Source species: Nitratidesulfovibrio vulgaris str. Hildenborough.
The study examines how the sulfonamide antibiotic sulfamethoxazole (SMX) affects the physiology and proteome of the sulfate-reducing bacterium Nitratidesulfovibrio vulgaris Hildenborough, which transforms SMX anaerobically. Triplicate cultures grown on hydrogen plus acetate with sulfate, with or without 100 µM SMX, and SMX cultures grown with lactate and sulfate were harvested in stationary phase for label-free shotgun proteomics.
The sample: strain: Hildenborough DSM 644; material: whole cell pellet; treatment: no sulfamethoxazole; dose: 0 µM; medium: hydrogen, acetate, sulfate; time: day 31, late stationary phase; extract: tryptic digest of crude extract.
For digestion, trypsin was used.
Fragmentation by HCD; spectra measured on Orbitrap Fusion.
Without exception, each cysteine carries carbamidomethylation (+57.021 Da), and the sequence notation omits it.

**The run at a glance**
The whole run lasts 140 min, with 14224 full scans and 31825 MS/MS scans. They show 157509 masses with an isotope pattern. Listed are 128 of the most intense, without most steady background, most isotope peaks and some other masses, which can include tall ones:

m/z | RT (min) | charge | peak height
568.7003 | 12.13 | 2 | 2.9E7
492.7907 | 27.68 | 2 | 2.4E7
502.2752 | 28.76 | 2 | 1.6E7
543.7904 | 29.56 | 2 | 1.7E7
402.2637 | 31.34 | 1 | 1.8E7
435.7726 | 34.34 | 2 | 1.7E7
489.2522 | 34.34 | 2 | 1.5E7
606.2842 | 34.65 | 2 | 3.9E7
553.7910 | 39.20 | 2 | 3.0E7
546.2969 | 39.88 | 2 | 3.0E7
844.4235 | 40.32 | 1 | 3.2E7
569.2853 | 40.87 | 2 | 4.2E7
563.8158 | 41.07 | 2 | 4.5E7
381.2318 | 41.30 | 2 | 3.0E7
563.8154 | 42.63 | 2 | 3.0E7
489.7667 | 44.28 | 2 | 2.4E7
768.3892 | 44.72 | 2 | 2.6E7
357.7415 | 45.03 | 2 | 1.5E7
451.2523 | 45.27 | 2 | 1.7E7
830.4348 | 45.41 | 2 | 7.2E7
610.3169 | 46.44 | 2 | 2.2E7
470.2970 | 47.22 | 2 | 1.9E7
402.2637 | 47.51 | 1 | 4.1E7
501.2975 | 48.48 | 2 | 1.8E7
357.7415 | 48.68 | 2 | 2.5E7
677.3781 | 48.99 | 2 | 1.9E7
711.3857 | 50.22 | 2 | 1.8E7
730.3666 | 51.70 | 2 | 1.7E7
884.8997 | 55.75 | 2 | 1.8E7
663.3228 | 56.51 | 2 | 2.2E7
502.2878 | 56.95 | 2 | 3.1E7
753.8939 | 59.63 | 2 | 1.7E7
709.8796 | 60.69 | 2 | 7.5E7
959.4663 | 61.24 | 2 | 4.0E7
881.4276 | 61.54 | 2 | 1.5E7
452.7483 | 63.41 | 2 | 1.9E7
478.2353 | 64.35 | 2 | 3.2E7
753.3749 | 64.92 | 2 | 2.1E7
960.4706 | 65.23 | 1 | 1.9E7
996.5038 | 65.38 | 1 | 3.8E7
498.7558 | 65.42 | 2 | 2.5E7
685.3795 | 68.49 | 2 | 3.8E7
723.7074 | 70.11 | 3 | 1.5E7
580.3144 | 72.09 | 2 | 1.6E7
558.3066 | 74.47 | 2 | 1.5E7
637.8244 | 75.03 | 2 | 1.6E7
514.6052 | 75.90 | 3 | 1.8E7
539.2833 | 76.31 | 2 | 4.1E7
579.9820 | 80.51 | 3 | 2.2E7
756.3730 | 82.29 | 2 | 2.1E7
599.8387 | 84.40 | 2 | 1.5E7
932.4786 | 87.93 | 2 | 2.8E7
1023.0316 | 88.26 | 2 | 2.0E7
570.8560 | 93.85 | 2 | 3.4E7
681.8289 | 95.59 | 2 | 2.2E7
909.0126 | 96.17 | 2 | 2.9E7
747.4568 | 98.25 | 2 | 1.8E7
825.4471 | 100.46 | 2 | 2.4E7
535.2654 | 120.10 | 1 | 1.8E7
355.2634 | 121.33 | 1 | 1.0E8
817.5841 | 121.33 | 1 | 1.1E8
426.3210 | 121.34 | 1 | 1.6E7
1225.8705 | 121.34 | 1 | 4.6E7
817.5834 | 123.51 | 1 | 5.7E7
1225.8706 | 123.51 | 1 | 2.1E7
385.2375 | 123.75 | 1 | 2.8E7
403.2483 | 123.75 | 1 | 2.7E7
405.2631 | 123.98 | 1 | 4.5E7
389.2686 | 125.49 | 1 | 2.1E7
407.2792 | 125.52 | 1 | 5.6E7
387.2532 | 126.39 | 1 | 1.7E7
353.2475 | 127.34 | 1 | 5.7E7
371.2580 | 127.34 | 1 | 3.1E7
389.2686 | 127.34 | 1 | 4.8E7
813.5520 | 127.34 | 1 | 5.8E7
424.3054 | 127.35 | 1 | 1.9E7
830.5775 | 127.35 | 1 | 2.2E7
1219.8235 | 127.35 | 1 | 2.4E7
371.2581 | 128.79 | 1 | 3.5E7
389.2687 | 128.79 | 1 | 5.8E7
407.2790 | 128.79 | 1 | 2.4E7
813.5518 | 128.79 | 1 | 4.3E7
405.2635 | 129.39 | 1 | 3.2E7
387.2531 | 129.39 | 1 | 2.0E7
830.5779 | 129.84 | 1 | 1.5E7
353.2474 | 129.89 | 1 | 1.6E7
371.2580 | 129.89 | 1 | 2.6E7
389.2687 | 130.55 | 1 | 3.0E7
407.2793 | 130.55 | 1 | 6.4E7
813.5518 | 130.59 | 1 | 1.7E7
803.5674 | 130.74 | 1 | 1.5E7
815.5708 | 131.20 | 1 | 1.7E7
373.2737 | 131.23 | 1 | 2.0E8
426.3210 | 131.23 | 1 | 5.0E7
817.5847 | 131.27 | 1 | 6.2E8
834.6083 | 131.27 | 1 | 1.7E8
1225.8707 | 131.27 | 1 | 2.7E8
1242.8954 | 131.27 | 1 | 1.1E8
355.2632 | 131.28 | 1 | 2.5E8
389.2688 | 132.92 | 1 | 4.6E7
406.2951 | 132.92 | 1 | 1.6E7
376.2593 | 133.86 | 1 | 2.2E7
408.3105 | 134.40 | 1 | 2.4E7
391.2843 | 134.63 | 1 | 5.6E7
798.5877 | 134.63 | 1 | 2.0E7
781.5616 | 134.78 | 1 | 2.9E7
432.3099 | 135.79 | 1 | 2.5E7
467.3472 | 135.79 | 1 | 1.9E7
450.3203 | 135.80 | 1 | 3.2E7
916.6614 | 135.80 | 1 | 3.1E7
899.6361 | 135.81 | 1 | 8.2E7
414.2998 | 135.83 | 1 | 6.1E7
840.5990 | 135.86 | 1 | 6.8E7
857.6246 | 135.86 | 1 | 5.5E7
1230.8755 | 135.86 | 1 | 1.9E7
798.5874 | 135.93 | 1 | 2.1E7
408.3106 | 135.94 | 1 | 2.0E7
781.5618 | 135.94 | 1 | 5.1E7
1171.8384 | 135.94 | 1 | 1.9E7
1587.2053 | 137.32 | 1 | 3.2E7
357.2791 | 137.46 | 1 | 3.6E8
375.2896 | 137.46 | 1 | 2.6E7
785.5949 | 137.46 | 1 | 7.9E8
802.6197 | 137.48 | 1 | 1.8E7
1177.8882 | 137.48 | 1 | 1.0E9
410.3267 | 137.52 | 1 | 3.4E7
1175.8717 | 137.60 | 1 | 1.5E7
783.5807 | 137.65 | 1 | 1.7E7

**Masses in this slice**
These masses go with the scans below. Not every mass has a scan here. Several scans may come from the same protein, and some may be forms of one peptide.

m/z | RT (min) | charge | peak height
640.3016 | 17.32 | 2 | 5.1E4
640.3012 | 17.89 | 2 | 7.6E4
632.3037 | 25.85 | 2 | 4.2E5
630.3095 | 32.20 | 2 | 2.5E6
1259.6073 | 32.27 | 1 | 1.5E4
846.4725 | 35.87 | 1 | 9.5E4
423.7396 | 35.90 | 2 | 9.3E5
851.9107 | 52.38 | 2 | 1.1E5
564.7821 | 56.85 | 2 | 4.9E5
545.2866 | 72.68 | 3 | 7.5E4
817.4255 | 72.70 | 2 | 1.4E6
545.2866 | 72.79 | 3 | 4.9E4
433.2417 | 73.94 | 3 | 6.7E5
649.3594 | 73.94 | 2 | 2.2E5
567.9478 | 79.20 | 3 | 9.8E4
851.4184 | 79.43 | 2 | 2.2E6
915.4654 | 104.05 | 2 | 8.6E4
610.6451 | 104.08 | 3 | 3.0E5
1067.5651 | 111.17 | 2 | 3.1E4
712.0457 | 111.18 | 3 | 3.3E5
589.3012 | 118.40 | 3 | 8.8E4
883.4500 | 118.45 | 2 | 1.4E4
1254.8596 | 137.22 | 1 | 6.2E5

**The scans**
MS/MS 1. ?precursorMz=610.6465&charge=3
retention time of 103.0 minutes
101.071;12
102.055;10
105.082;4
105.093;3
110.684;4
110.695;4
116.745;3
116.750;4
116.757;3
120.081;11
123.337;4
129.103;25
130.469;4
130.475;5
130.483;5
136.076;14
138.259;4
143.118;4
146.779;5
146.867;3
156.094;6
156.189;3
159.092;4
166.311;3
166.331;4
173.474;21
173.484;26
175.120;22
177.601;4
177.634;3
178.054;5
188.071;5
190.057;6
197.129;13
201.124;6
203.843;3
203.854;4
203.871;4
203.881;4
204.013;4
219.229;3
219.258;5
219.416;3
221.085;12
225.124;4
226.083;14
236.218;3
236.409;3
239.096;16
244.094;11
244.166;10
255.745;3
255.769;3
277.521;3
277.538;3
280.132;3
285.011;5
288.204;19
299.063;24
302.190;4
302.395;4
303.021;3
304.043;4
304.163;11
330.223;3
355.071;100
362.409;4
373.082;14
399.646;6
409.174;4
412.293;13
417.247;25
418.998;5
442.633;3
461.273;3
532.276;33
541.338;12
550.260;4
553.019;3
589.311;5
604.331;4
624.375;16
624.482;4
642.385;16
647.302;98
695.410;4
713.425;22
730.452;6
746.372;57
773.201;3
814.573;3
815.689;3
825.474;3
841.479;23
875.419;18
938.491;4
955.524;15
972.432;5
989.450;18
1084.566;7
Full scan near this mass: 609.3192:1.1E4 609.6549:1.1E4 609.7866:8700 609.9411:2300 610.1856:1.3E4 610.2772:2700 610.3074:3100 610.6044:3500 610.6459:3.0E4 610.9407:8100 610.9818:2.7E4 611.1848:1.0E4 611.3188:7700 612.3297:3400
Rank 1: KGLIETAQNEVDDIER
Confidence: 0.99
Source protein: DNA-directed RNA polymerase subunit beta' (rpoC, Q727C6)
Fragment assignments: 101.071 is Imm-Q, 102.055 is Imm-E, 175.120 is y1+, 226.083 is internal NE-H2O, 244.094 is internal NE, 304.163 is y2+, 412.293 is b4+, 417.247 is y3+, 532.276 is y4+, 541.338 is b5+, 550.260 is y9-H2O++, 624.375 is b6-H2O+, 642.385 is b6+, 647.302 is y5+, 695.410 is b7-H2O+, 713.425 is b7+, 746.372 is y6+, 841.479 is b8+, 875.419 is y7+, 938.491 is b9-NH3+, 955.524 is b9+, 972.432 is y8-NH3+, 989.450 is y8+, 1084.566 is b10+

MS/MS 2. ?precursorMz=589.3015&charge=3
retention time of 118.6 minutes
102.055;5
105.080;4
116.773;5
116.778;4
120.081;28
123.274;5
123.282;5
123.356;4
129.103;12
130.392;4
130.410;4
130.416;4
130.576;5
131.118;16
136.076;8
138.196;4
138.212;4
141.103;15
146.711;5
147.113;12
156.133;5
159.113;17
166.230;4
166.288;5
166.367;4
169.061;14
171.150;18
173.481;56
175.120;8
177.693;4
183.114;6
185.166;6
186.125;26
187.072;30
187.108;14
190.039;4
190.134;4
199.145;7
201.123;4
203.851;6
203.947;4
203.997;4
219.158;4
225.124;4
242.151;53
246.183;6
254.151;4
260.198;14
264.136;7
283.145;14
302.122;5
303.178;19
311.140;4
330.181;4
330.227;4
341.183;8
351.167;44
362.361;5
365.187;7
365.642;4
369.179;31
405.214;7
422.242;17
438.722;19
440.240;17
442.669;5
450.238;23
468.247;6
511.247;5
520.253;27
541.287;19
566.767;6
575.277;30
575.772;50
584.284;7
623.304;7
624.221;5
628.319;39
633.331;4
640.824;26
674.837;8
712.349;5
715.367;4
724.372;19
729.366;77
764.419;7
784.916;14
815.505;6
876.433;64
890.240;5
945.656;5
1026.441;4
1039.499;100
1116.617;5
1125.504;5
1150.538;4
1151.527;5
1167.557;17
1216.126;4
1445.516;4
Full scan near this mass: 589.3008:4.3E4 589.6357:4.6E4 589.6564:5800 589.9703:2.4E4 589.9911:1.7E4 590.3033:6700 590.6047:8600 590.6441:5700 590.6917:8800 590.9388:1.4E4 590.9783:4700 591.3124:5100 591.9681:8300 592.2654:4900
Rank 1: EGLSVLQYFTSTHGAR
Confidence: 0.99
Source protein: DNA-directed RNA polymerase subunit beta' (rpoC, Q727C6)
Fragment assignments: 102.055 is a1+, 120.081 is Imm-F, 136.076 is Imm-Y, 159.113 is internal SV-CO, 169.061 is b2-H2O+, 175.120 is y1+, 183.114 is internal LS-H2O, 187.072 is b2+, 187.108 is internal SV, 201.123 is internal LS, 242.151 is internal LQ, 283.145 is internal YF-CO, 303.178 is y3+, 311.140 is internal YF, 365.187 is y7++, 369.179 is b4-H2O+, 405.214 is internal LQY, 438.722 is y8++, 440.240 is y4+, 468.247 is b5-H2O+, 511.247 is y9-H2O++, 520.253 is y9++, 541.287 is y5+, 575.277 is y10-H2O++, 575.772 is y10-NH3++, 584.284 is y10++, 628.319 is y6+, 640.824 is y11++, 729.366 is y7+, 876.433 is y8+, 1039.499 is y9+, 1150.538 is y10-NH3+, 1167.557 is y10+

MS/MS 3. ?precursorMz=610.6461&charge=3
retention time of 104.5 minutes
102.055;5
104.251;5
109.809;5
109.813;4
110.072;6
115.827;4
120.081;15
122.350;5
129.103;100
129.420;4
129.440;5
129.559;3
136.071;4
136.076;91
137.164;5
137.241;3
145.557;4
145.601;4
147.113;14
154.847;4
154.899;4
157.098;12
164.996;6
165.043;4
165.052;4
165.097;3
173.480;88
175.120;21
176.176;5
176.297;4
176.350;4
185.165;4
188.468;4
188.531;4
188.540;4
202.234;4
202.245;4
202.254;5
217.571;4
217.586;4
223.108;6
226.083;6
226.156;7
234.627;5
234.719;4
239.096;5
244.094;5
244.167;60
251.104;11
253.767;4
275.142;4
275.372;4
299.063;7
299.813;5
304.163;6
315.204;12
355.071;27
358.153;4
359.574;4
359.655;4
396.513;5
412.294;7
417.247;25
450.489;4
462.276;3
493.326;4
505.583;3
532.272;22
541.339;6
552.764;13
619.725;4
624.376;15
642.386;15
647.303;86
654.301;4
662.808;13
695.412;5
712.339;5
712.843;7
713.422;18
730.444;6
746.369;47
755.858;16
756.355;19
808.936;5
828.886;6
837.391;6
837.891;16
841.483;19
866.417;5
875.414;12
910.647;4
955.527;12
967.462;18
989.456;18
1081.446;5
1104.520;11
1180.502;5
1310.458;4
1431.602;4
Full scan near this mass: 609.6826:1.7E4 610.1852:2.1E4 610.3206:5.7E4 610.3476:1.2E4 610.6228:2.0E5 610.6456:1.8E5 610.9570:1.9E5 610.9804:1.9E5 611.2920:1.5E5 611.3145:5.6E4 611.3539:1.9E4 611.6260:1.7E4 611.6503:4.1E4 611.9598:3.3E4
Same precursor as scan 1, but 2 min later. The peaks in common include scan 1's y1+, y2+, y3+, y4+, y5+, y6+, y7+ and y8+.
Rank 1: KGLIETAQNEVDDIER
Confidence: 0.99
Source protein: DNA-directed RNA polymerase subunit beta' (rpoC, Q727C6)
Fragment assignments: 102.055 is Imm-E, 175.120 is y1+, 304.163 is y2+, 412.294 is b4+, 417.247 is y3+, 532.272 is y4+, 541.339 is b5+, 624.376 is b6-H2O+, 642.386 is b6+, 647.303 is y5+, 695.412 is b7-H2O+, 713.422 is b7+, 746.369 is y6+, 841.483 is b8+, 875.414 is y7+, 955.527 is b9+, 989.456 is y8+
Another precursor seems to contribute: GVYSVGYHTDMSAFAPK/3 at m/z 610.62, with 147.113 is y1+, 157.098 is b2+, 244.167 is y2+, 315.204 is y3+, 462.276 is y4+, 866.417 is y8+, 967.462 is y9+, 1104.520 is y10+

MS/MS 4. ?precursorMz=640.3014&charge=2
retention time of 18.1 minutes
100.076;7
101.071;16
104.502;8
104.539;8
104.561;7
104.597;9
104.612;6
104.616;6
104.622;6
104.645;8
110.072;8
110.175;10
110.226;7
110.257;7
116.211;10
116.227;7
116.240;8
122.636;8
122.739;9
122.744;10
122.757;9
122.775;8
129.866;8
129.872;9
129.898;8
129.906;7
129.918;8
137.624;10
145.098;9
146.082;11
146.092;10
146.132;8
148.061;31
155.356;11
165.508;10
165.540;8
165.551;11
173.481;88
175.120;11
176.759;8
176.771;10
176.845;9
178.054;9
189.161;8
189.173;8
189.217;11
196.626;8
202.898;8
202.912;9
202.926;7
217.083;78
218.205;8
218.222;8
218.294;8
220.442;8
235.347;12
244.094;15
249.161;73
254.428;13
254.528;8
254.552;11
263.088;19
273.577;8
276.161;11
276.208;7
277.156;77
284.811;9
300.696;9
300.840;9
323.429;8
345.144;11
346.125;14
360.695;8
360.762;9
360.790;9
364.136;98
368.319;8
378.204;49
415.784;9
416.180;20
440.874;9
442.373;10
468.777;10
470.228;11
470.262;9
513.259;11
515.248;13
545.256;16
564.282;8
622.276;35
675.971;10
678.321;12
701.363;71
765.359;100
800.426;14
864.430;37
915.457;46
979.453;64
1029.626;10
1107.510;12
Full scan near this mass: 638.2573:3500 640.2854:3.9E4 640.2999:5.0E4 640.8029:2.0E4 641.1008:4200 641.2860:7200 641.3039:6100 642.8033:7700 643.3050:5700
Rank 1: ATQDVSNEM(ox)IR
Confidence: 0.99
Source protein: DNA-directed RNA polymerase subunit beta' (rpoC, Q727C6)
Fragment assignments: 101.071 is Imm-Q, 145.098 is a2+, 175.120 is y1+, 416.180 is b4+, 515.248 is b5+, 545.256 is y9-H2O++, 564.282 is y4+, 678.321 is y5+, 701.363 is y6-CH4SO+, 765.359 is y6+, 800.426 is y7-CH4SO+, 864.430 is y7+, 915.457 is y8-CH4SO+, 979.453 is y8+, 1107.510 is y9+

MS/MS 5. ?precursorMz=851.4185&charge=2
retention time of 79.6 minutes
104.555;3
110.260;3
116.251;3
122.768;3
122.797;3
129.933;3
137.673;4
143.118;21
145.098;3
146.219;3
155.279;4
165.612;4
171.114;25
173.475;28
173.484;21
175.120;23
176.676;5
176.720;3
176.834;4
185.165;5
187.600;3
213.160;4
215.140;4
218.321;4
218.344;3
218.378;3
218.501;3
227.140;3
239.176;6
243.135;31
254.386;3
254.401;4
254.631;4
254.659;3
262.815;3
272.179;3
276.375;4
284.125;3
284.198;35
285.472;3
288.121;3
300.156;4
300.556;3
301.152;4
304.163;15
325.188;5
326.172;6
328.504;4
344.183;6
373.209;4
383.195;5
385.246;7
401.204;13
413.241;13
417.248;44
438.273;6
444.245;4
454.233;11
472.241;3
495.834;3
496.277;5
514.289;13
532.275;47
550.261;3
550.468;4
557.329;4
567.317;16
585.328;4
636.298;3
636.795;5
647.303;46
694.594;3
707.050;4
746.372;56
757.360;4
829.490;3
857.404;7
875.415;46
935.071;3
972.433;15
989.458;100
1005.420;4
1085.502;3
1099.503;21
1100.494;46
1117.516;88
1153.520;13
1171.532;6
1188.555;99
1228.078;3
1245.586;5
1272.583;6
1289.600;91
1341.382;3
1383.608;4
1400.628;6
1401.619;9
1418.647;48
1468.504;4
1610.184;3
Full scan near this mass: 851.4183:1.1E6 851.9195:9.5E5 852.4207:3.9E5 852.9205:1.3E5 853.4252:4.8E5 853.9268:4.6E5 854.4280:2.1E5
Against scan 3, this peptide measures about 128.09 Da lighter. The peaks in common include that scan's y1+, y2+, y3+, y4+, y5+, y6+, y7+ and y8+. Moved by the same mass: that scan's b4+ to 284.198 (b3+ here), b5+ to 413.241 (b4+ here), b6+ to 514.289 (b5+ here), b7+ to 585.328 (b6+ here).
Rank 1: GLIETAQNEVDDIER
Confidence: 0.99
Source protein: DNA-directed RNA polymerase subunit beta' (rpoC, Q727C6)
Fragment assignments: 143.118 is a2+, 171.114 is b2+, 175.120 is y1+, 215.140 is internal IE-CO, 243.135 is internal IE, 284.198 is b3+, 301.152 is internal TAQ, 304.163 is y2+, 326.172 is internal IET-H2O, 344.183 is internal IET, 385.246 is a4+, 413.241 is b4+, 417.248 is y3+, 496.277 is b5-H2O+, 514.289 is b5+, 532.275 is y4+, 550.261 is y9-H2O++, 557.329 is a6+, 567.317 is b6-H2O+, 585.328 is b6+, 636.298 is y11-H2O++, 636.795 is y11-NH3++, 647.303 is y5+, 746.372 is y6+, 757.360 is y13-H2O++, 857.404 is y7-H2O+, 875.415 is y7+, 972.433 is y8-NH3+, 989.458 is y8+, 1099.503 is y9-H2O+, 1100.494 is y9-NH3+, 1117.516 is y9+, 1171.532 is y10-NH3+, 1188.555 is y10+, 1272.583 is y11-NH3+, 1289.600 is y11+, 1400.628 is y12-H2O+, 1401.619 is y12-NH3+, 1418.647 is y12+

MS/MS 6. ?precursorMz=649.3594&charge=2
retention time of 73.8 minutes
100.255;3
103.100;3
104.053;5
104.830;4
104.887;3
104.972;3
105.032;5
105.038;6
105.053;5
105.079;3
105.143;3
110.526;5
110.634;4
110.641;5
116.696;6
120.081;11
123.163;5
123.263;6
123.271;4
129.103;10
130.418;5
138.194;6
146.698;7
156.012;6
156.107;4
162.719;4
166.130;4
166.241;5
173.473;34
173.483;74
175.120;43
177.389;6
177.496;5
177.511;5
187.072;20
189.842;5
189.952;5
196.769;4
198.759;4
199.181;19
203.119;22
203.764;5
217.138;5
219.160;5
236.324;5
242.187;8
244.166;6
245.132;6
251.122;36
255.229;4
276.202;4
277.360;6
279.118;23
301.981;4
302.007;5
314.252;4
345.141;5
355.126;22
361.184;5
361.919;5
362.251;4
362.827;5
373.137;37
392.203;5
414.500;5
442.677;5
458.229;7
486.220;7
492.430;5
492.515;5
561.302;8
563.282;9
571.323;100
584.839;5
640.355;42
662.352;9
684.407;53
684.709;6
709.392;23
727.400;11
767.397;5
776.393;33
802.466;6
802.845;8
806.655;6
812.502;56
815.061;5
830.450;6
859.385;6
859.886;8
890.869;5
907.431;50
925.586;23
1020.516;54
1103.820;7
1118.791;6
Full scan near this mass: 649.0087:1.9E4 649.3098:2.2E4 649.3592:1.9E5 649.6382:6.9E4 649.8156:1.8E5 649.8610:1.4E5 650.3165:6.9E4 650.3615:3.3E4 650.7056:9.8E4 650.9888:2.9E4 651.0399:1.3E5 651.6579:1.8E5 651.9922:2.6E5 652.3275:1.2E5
Rank 1: EGGEIKIPLADR
Confidence: 0.99
Source protein: DNA-directed RNA polymerase subunit beta' (rpoC, Q727C6)
Fragment assignments: 175.120 is y1+, 187.072 is b2+, 345.141 is a4+, 355.126 is b4-H2O+, 361.184 is y3+, 373.137 is b4+, 458.229 is a5+, 486.220 is b5+, 571.323 is y5+, 584.839 is y11++, 640.355 is precursor-H2O++, 684.407 is y6+, 709.392 is b7-H2O+, 727.400 is b7+, 812.502 is y7+, 925.586 is y8+

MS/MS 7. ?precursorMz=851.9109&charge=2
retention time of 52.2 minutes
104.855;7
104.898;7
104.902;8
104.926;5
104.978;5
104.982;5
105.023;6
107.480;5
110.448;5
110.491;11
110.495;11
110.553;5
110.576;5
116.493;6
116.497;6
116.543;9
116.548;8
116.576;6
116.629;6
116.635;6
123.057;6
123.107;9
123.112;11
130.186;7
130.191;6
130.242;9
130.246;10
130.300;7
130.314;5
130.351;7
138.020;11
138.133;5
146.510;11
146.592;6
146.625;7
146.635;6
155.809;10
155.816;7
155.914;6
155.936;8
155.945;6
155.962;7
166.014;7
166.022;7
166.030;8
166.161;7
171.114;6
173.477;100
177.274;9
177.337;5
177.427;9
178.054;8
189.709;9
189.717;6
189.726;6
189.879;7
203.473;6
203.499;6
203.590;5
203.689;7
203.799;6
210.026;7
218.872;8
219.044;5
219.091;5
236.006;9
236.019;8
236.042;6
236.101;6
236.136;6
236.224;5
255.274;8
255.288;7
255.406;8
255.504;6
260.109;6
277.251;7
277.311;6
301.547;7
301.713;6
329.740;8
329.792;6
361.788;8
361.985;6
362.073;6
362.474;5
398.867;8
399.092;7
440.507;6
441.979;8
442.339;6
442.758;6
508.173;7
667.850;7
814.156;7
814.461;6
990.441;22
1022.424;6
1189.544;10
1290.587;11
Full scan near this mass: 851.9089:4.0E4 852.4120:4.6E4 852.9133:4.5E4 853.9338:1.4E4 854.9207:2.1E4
Rank 1: GLIETAQN(deam)EVDDIER
Confidence: 0.40
Source protein: DNA-directed RNA polymerase subunit beta' (rpoC, Q727C6), if the peptide is right
Fragment assignments: 171.114 is b2+, 990.441 is y8+, 1189.544 is y10+, 1290.587 is y11+

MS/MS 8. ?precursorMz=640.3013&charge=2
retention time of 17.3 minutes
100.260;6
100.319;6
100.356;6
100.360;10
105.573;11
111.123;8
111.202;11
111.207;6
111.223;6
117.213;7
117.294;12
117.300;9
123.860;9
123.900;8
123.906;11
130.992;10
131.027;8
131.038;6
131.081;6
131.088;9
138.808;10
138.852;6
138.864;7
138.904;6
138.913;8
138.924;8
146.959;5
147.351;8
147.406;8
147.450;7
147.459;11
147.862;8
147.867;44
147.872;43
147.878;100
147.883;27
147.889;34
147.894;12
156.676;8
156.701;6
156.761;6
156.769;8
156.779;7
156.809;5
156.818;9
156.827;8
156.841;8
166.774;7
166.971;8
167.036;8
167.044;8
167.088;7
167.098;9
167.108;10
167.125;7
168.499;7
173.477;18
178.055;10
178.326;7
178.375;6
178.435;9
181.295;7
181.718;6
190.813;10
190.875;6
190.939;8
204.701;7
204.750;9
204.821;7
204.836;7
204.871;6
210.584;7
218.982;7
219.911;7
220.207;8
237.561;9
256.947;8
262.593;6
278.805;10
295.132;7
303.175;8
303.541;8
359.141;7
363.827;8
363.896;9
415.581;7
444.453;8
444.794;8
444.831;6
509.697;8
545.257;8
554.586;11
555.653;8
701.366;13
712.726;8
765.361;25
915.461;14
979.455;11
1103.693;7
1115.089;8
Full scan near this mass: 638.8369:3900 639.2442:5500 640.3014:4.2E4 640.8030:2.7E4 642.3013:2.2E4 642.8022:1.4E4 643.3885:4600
Rank 1: ATQDVSNEM(ox)IR
Confidence: 0.60
Source protein: DNA-directed RNA polymerase subunit beta' (rpoC, Q727C6), if the peptide is right
Fragment assignments: 545.257 is y9-H2O++, 765.361 is y6+, 979.455 is y8+

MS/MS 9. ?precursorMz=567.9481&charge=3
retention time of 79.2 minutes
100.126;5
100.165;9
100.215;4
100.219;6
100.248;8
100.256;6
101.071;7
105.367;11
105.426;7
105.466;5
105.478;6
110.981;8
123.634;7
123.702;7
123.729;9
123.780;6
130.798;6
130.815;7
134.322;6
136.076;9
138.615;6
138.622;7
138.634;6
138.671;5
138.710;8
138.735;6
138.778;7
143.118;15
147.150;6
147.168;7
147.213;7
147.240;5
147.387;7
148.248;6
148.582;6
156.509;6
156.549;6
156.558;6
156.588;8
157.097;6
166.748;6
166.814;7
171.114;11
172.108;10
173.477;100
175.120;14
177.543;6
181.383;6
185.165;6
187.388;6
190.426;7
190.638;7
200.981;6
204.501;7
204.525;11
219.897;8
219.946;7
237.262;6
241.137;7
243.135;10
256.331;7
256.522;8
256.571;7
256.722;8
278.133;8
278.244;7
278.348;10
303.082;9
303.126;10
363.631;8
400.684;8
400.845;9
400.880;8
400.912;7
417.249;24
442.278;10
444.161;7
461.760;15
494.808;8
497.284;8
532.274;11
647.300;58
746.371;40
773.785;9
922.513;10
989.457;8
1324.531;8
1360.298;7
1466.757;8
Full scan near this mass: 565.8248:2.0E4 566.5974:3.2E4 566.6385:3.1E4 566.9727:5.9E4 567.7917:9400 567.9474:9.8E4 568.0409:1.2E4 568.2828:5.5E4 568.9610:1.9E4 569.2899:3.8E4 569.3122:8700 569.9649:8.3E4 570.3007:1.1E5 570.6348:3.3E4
Same neutral mass as scan 5, at another charge and at about the same time. The peaks in common include that scan's b2+, y1+, y3+, y4+, y5+, y6+ and y8+.
Rank 1: GLIETAQNEVDDIER
Confidence: 0.99
Source protein: DNA-directed RNA polymerase subunit beta' (rpoC, Q727C6)
Fragment assignments: 101.071 is Imm-Q, 143.118 is a2+, 171.114 is b2+, 175.120 is y1+, 417.249 is y3+, 532.274 is y4+, 647.300 is y5+, 746.371 is y6+, 989.457 is y8+

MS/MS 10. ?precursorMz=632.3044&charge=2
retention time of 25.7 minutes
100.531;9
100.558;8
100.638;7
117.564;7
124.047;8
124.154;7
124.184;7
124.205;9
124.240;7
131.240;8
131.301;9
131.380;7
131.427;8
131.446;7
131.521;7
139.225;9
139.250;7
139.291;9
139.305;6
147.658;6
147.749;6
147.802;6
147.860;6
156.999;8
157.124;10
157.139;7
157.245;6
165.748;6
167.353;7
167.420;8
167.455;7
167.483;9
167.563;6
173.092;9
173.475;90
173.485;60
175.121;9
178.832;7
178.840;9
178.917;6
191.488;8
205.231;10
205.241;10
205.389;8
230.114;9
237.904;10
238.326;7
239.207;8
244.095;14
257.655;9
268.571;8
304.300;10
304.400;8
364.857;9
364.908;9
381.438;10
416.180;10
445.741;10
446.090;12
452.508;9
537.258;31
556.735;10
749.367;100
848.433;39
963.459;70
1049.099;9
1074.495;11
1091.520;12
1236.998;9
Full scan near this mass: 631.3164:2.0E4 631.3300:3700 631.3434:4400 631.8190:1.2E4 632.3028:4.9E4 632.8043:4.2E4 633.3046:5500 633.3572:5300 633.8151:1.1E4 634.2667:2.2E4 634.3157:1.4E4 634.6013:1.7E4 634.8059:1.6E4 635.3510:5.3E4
Against scan 4, the neutral mass is about 15.99 Da lighter. Shared peaks include scan 4's b4+ and y1+. Moved by the same mass: that scan's y6+ to 749.367, y7+ to 848.433, y8+ to 963.459, y9+ to 1091.520.
Rank 1: ATQDVSNEMIR
Confidence: 0.99
Source protein: DNA-directed RNA polymerase subunit beta' (rpoC, Q727C6)
Fragment assignments: 173.092 is b2+, 175.121 is y1+, 416.180 is b4+, 537.258 is y9-H2O++, 749.367 is y6+, 848.433 is y7+, 963.459 is y8+, 1074.495 is y9-NH3+, 1091.520 is y9+

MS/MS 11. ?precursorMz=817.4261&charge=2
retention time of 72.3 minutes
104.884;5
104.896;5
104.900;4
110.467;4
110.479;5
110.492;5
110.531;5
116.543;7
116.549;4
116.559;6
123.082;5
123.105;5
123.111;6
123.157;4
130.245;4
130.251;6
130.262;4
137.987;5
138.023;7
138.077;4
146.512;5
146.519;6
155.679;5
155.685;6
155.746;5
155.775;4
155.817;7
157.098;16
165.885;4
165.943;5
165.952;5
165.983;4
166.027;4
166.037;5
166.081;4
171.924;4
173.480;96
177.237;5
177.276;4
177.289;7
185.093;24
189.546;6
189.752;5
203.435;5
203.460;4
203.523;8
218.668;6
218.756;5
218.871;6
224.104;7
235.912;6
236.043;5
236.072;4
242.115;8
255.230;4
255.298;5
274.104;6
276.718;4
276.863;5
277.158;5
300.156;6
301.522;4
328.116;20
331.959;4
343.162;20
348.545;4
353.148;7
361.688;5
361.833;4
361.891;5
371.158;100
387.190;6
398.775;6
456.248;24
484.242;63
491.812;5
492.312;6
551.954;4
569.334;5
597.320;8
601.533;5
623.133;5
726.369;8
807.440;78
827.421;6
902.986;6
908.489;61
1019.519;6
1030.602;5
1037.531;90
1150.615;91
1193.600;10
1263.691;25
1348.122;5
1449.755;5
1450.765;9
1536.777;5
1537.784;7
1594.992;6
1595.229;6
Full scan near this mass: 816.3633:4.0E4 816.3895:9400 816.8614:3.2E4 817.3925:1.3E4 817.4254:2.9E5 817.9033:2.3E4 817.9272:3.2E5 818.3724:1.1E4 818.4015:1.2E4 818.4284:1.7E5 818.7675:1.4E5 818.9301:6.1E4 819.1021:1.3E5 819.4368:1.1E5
Rank 1: PSGEIIETPITSSFR
Confidence: 0.99
Source protein: DNA-directed RNA polymerase subunit beta' (rpoC, Q727C6)
Fragment assignments: 157.098 is a2+, 185.093 is b2+, 224.104 is b3-H2O+, 242.115 is b3+, 274.104 is internal SGE, 300.156 is internal GEI, 343.162 is a4+, 353.148 is b4-H2O+, 371.158 is b4+, 387.190 is internal SGEI, 456.248 is a5+, 484.242 is b5+, 569.334 is a6+, 597.320 is b6+, 726.369 is b7+, 807.440 is y7+, 827.421 is b8+, 908.489 is y8+, 1019.519 is y9-H2O+, 1150.615 is y10+, 1263.691 is y11+, 1449.755 is y13+, 1450.765 is y13+ isotope, 1536.777 is y14+, 1537.784 is y14+ isotope

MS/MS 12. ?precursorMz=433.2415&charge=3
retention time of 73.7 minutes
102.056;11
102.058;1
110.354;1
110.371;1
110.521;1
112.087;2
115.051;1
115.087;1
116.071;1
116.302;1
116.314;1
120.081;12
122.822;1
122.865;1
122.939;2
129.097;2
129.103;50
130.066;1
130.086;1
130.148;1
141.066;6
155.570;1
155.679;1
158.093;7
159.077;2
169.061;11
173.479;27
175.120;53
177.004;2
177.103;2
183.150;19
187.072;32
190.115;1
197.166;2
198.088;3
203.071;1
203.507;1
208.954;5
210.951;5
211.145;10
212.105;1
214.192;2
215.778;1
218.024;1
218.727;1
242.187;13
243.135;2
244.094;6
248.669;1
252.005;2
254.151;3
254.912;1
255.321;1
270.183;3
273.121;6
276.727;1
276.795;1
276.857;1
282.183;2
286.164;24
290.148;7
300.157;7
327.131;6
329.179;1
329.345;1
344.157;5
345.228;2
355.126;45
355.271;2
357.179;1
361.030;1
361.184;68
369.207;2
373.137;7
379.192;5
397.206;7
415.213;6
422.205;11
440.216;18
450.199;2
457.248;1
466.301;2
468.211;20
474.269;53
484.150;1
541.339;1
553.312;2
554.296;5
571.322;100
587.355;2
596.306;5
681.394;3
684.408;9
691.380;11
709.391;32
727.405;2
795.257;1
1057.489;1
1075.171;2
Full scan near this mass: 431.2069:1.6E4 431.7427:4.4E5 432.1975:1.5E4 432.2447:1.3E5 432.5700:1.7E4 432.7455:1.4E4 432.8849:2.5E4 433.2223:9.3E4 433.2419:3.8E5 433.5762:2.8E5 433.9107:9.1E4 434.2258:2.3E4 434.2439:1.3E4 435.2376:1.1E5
Same neutral mass as scan 6, in a different charge state and at about the same time. Recurring here: scan 6's b2+, b4+, b7+, y1+, y3+, y5+ and y6+.
Rank 1: EGGEIKIPLADR
Confidence: 0.99
Source protein: DNA-directed RNA polymerase subunit beta' (rpoC, Q727C6)
Fragment assignments: 102.056 is a1+, 112.087 is Imm-R-NH3, 115.051 is internal GG, 158.093 is y1-NH3+, 159.077 is a2+, 169.061 is b2-H2O+, 175.120 is y1+, 183.150 is internal IP-CO, 187.072 is b2+, 211.145 is internal IP, 214.192 is internal IK-CO, 242.187 is internal IK, 243.135 is internal EI, 244.094 is b3+, 273.121 is y2-NH3+, 282.183 is internal PLA, 286.164 is y5++, 290.148 is y2+, 300.157 is internal GEI, 344.157 is y3-NH3+, 355.126 is b4-H2O+, 355.271 is internal IKI, 357.179 is internal GGEI, 361.184 is y3+, 373.137 is b4+, 468.211 is b5-H2O+, 474.269 is y4+, 553.312 is y5-H2O+, 554.296 is y5-NH3+, 571.322 is y5+, 596.306 is b6-H2O+, 684.408 is y6+, 709.391 is b7-H2O+, 727.405 is b7+

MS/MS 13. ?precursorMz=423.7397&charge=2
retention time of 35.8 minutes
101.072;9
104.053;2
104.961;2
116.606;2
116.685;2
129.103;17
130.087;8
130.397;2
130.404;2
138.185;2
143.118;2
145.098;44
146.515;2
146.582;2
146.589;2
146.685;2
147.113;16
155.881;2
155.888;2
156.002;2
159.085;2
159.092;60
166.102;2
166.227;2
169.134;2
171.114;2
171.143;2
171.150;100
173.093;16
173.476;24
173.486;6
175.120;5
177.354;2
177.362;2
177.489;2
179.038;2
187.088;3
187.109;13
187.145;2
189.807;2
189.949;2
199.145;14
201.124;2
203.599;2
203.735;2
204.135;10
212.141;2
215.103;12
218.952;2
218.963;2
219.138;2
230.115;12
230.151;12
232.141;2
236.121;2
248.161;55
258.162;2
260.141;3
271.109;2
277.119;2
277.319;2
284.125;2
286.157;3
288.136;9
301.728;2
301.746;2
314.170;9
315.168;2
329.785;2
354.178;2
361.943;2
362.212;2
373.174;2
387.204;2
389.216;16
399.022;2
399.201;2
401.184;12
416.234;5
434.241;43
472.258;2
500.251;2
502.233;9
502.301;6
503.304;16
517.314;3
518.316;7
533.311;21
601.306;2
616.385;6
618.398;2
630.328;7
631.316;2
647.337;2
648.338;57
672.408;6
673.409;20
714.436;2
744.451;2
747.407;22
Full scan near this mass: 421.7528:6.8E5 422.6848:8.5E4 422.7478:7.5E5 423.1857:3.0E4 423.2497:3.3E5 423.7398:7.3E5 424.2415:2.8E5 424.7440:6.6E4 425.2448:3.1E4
Rank 1: VVDVWTK
Confidence: 0.99
Source protein: DNA-directed RNA polymerase subunit beta' (rpoC, Q727C6)
Fragment assignments: 129.103 is y1-H2O+, 130.087 is y1-NH3+, 147.113 is y1+, 159.092 is Imm-W, 171.150 is a2+, 187.109 is internal VD-CO, 199.145 is b2+, 215.103 is internal VD, 230.151 is y2-H2O+, 248.161 is y2+, 258.162 is internal VW-CO, 260.141 is internal WT-CO, 286.157 is internal VW, 288.136 is internal WT, 314.170 is b3+, 387.204 is internal VWT, 401.184 is internal DVW, 416.234 is y3-H2O+, 434.241 is y3+, 500.251 is internal VDVW, 502.233 is internal DVWT, 533.311 is y4+, 630.328 is y5-H2O+, 631.316 is y5-NH3+, 648.338 is y5+, 747.407 is y6+
Another precursor seems to contribute: TAGLLGQGK/2 at m/z 422.75, with 173.093 is b2+, 204.135 is y2+, 230.115 is b3+, 389.216 is y4+, 502.301 is y5+, 672.408 is y7+

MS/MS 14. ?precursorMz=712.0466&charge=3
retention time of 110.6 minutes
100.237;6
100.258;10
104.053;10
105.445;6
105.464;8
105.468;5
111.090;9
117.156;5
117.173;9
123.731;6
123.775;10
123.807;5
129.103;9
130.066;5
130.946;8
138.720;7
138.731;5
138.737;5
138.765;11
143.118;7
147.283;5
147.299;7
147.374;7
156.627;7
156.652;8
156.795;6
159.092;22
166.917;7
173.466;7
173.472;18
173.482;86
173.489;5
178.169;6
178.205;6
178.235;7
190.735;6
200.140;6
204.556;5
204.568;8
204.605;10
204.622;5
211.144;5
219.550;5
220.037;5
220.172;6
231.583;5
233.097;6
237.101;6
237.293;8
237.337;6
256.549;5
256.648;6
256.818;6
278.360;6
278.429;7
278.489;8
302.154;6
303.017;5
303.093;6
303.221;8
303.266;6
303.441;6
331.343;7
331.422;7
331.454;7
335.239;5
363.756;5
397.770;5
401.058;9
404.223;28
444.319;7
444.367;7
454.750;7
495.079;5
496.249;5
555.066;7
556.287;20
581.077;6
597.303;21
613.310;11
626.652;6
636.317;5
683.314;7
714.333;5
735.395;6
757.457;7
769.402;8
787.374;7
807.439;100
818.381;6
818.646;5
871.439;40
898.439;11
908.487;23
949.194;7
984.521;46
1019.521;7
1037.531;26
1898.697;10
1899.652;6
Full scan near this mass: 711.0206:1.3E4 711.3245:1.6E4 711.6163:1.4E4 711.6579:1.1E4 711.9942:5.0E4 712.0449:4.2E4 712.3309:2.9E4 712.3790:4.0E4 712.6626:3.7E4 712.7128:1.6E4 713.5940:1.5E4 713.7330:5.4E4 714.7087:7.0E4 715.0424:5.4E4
Compared with scan 11, the neutral mass is about 500.28 Da heavier. Recurring here: scan 11's y7+ and y8+. Moved by the same mass: that scan's b4+ to 871.439 (b9+ here), b5+ to 984.521 (b10+ here).
Rank 1: GLMAKPSGEIIETPITSSFR
Confidence: 0.90
Source protein: DNA-directed RNA polymerase subunit beta' (rpoC, Q727C6)
Fragment assignments: 104.053 is Imm-M, 143.118 is a2+, 302.154 is b3+, 404.223 is y7++, 454.750 is y8++, 496.249 is y4+, 597.303 is y5+, 807.439 is y7+, 871.439 is b9+, 908.487 is y8+, 984.521 is b10+, 1019.521 is y9-H2O+, 1037.531 is y9+

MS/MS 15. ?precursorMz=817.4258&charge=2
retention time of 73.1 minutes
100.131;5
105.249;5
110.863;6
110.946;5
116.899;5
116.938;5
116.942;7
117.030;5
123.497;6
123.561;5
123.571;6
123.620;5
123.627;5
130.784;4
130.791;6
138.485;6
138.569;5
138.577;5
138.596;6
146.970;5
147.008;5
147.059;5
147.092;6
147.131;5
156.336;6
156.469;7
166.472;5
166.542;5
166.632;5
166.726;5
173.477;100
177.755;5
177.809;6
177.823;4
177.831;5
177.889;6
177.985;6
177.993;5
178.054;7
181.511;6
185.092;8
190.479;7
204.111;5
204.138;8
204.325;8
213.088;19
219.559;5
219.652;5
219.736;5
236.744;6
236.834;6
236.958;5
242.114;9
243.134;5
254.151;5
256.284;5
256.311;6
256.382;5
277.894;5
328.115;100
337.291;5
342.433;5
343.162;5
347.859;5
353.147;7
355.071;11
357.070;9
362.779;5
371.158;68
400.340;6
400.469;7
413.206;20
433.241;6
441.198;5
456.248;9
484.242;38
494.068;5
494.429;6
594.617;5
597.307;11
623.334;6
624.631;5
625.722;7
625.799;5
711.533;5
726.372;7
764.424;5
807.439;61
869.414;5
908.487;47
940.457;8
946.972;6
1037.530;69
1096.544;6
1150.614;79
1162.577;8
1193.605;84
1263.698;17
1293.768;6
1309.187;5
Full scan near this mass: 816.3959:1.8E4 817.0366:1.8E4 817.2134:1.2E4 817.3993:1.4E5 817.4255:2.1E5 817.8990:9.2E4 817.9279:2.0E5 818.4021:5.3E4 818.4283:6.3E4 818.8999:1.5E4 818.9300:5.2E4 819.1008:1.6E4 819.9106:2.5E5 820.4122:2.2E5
Same precursor as scan 11. Recurring here: scan 11's b3+, b4+, b5+, b7+, y7+, y8+, y10+ and y11+.
Rank 1: PSGEIIETPITSSFR
Confidence: 0.99
Source protein: DNA-directed RNA polymerase subunit beta' (rpoC, Q727C6)
Fragment assignments: 185.092 is b2+, 242.114 is b3+, 343.162 is a4+, 353.147 is b4-H2O+, 371.158 is b4+, 456.248 is a5+, 484.242 is b5+, 597.307 is y5+, 726.372 is b7+, 807.439 is y7+, 908.487 is y8+, 1037.530 is y9+, 1150.614 is y10+, 1263.698 is y11+

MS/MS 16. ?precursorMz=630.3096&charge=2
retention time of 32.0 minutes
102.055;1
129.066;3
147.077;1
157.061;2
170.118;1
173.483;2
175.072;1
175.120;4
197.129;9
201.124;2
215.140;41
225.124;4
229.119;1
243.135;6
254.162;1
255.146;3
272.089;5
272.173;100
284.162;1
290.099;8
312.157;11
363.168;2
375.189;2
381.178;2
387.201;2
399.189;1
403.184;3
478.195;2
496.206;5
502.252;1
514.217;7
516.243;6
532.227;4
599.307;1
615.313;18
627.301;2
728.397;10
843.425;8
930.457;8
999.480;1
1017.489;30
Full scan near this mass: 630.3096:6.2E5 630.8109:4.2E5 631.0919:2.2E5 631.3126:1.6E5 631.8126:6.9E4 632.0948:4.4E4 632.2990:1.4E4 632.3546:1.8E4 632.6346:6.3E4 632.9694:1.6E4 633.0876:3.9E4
Rank 1: EISSDIVEDPR
Confidence: 0.99
Source protein: DNA-directed RNA polymerase subunit beta' (rpoC, Q727C6)
Fragment assignments: 102.055 is a1+, 147.077 is internal SS-CO, 157.061 is internal SS-H2O, 175.072 is internal SS, 175.120 is y1+, 201.124 is internal IS, 215.140 is a2+, 225.124 is b2-H2O+, 229.119 is internal DI, 243.135 is b2+, 254.162 is y2-H2O+, 255.146 is y2-NH3+, 272.089 is internal SSD-H2O, 272.173 is y2+, 290.099 is internal SSD, 312.157 is b3-H2O+, 387.201 is y3+, 399.189 is b4-H2O+, 403.184 is internal ISSD, 514.217 is b5-H2O+, 516.243 is y4+, 532.227 is b5+, 615.313 is y5+, 627.301 is b6-H2O+, 728.397 is y6+, 843.425 is y7+, 930.457 is y8+, 999.480 is y9-H2O+, 1017.489 is y9+

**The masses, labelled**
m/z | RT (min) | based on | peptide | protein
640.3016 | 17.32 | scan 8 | ATQDVSNEM(ox)IR (uncertain) | rpoC, if the peptide is right
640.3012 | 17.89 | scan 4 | ATQDVSNEM(ox)IR | rpoC
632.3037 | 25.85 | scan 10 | ATQDVSNEMIR | rpoC
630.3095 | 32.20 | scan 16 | EISSDIVEDPR | rpoC
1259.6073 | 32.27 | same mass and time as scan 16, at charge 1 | EISSDIVEDPR | rpoC
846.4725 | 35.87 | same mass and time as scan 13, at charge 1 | VVDVWTK | rpoC
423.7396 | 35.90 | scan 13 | VVDVWTK | rpoC
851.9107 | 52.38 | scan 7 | GLIETAQN(deam)EVDDIER (only a guess) | rpoC, if the peptide is right
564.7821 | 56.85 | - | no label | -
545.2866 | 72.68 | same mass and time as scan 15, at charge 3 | PSGEIIETPITSSFR | rpoC
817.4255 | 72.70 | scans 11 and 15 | PSGEIIETPITSSFR | rpoC
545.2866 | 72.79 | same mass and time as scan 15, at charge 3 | PSGEIIETPITSSFR | rpoC
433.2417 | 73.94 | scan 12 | EGGEIKIPLADR | rpoC
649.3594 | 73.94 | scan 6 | EGGEIKIPLADR | rpoC
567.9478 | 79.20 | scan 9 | GLIETAQNEVDDIER | rpoC
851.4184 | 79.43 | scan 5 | GLIETAQNEVDDIER | rpoC
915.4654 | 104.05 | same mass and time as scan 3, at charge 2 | KGLIETAQNEVDDIER | rpoC
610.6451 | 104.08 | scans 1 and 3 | KGLIETAQNEVDDIER | rpoC
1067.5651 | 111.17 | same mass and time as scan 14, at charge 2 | GLMAKPSGEIIETPITSSFR | rpoC
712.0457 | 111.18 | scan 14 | GLMAKPSGEIIETPITSSFR | rpoC
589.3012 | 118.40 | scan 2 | EGLSVLQYFTSTHGAR | rpoC
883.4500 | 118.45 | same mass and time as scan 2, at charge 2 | EGLSVLQYFTSTHGAR | rpoC
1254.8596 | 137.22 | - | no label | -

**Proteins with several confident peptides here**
- Scans 1, 2, 3, 4, 5, 6, 9, 10, 11, 12, 13, 14, 15 and 16: 9 peptides of DNA-directed RNA polymerase subunit beta' (rpoC, Q727C6). These scans cover residues 645-660, 676-704, 740-775 and 822-833 of its 1385 residues. Scans 7 and 8 may belong here too.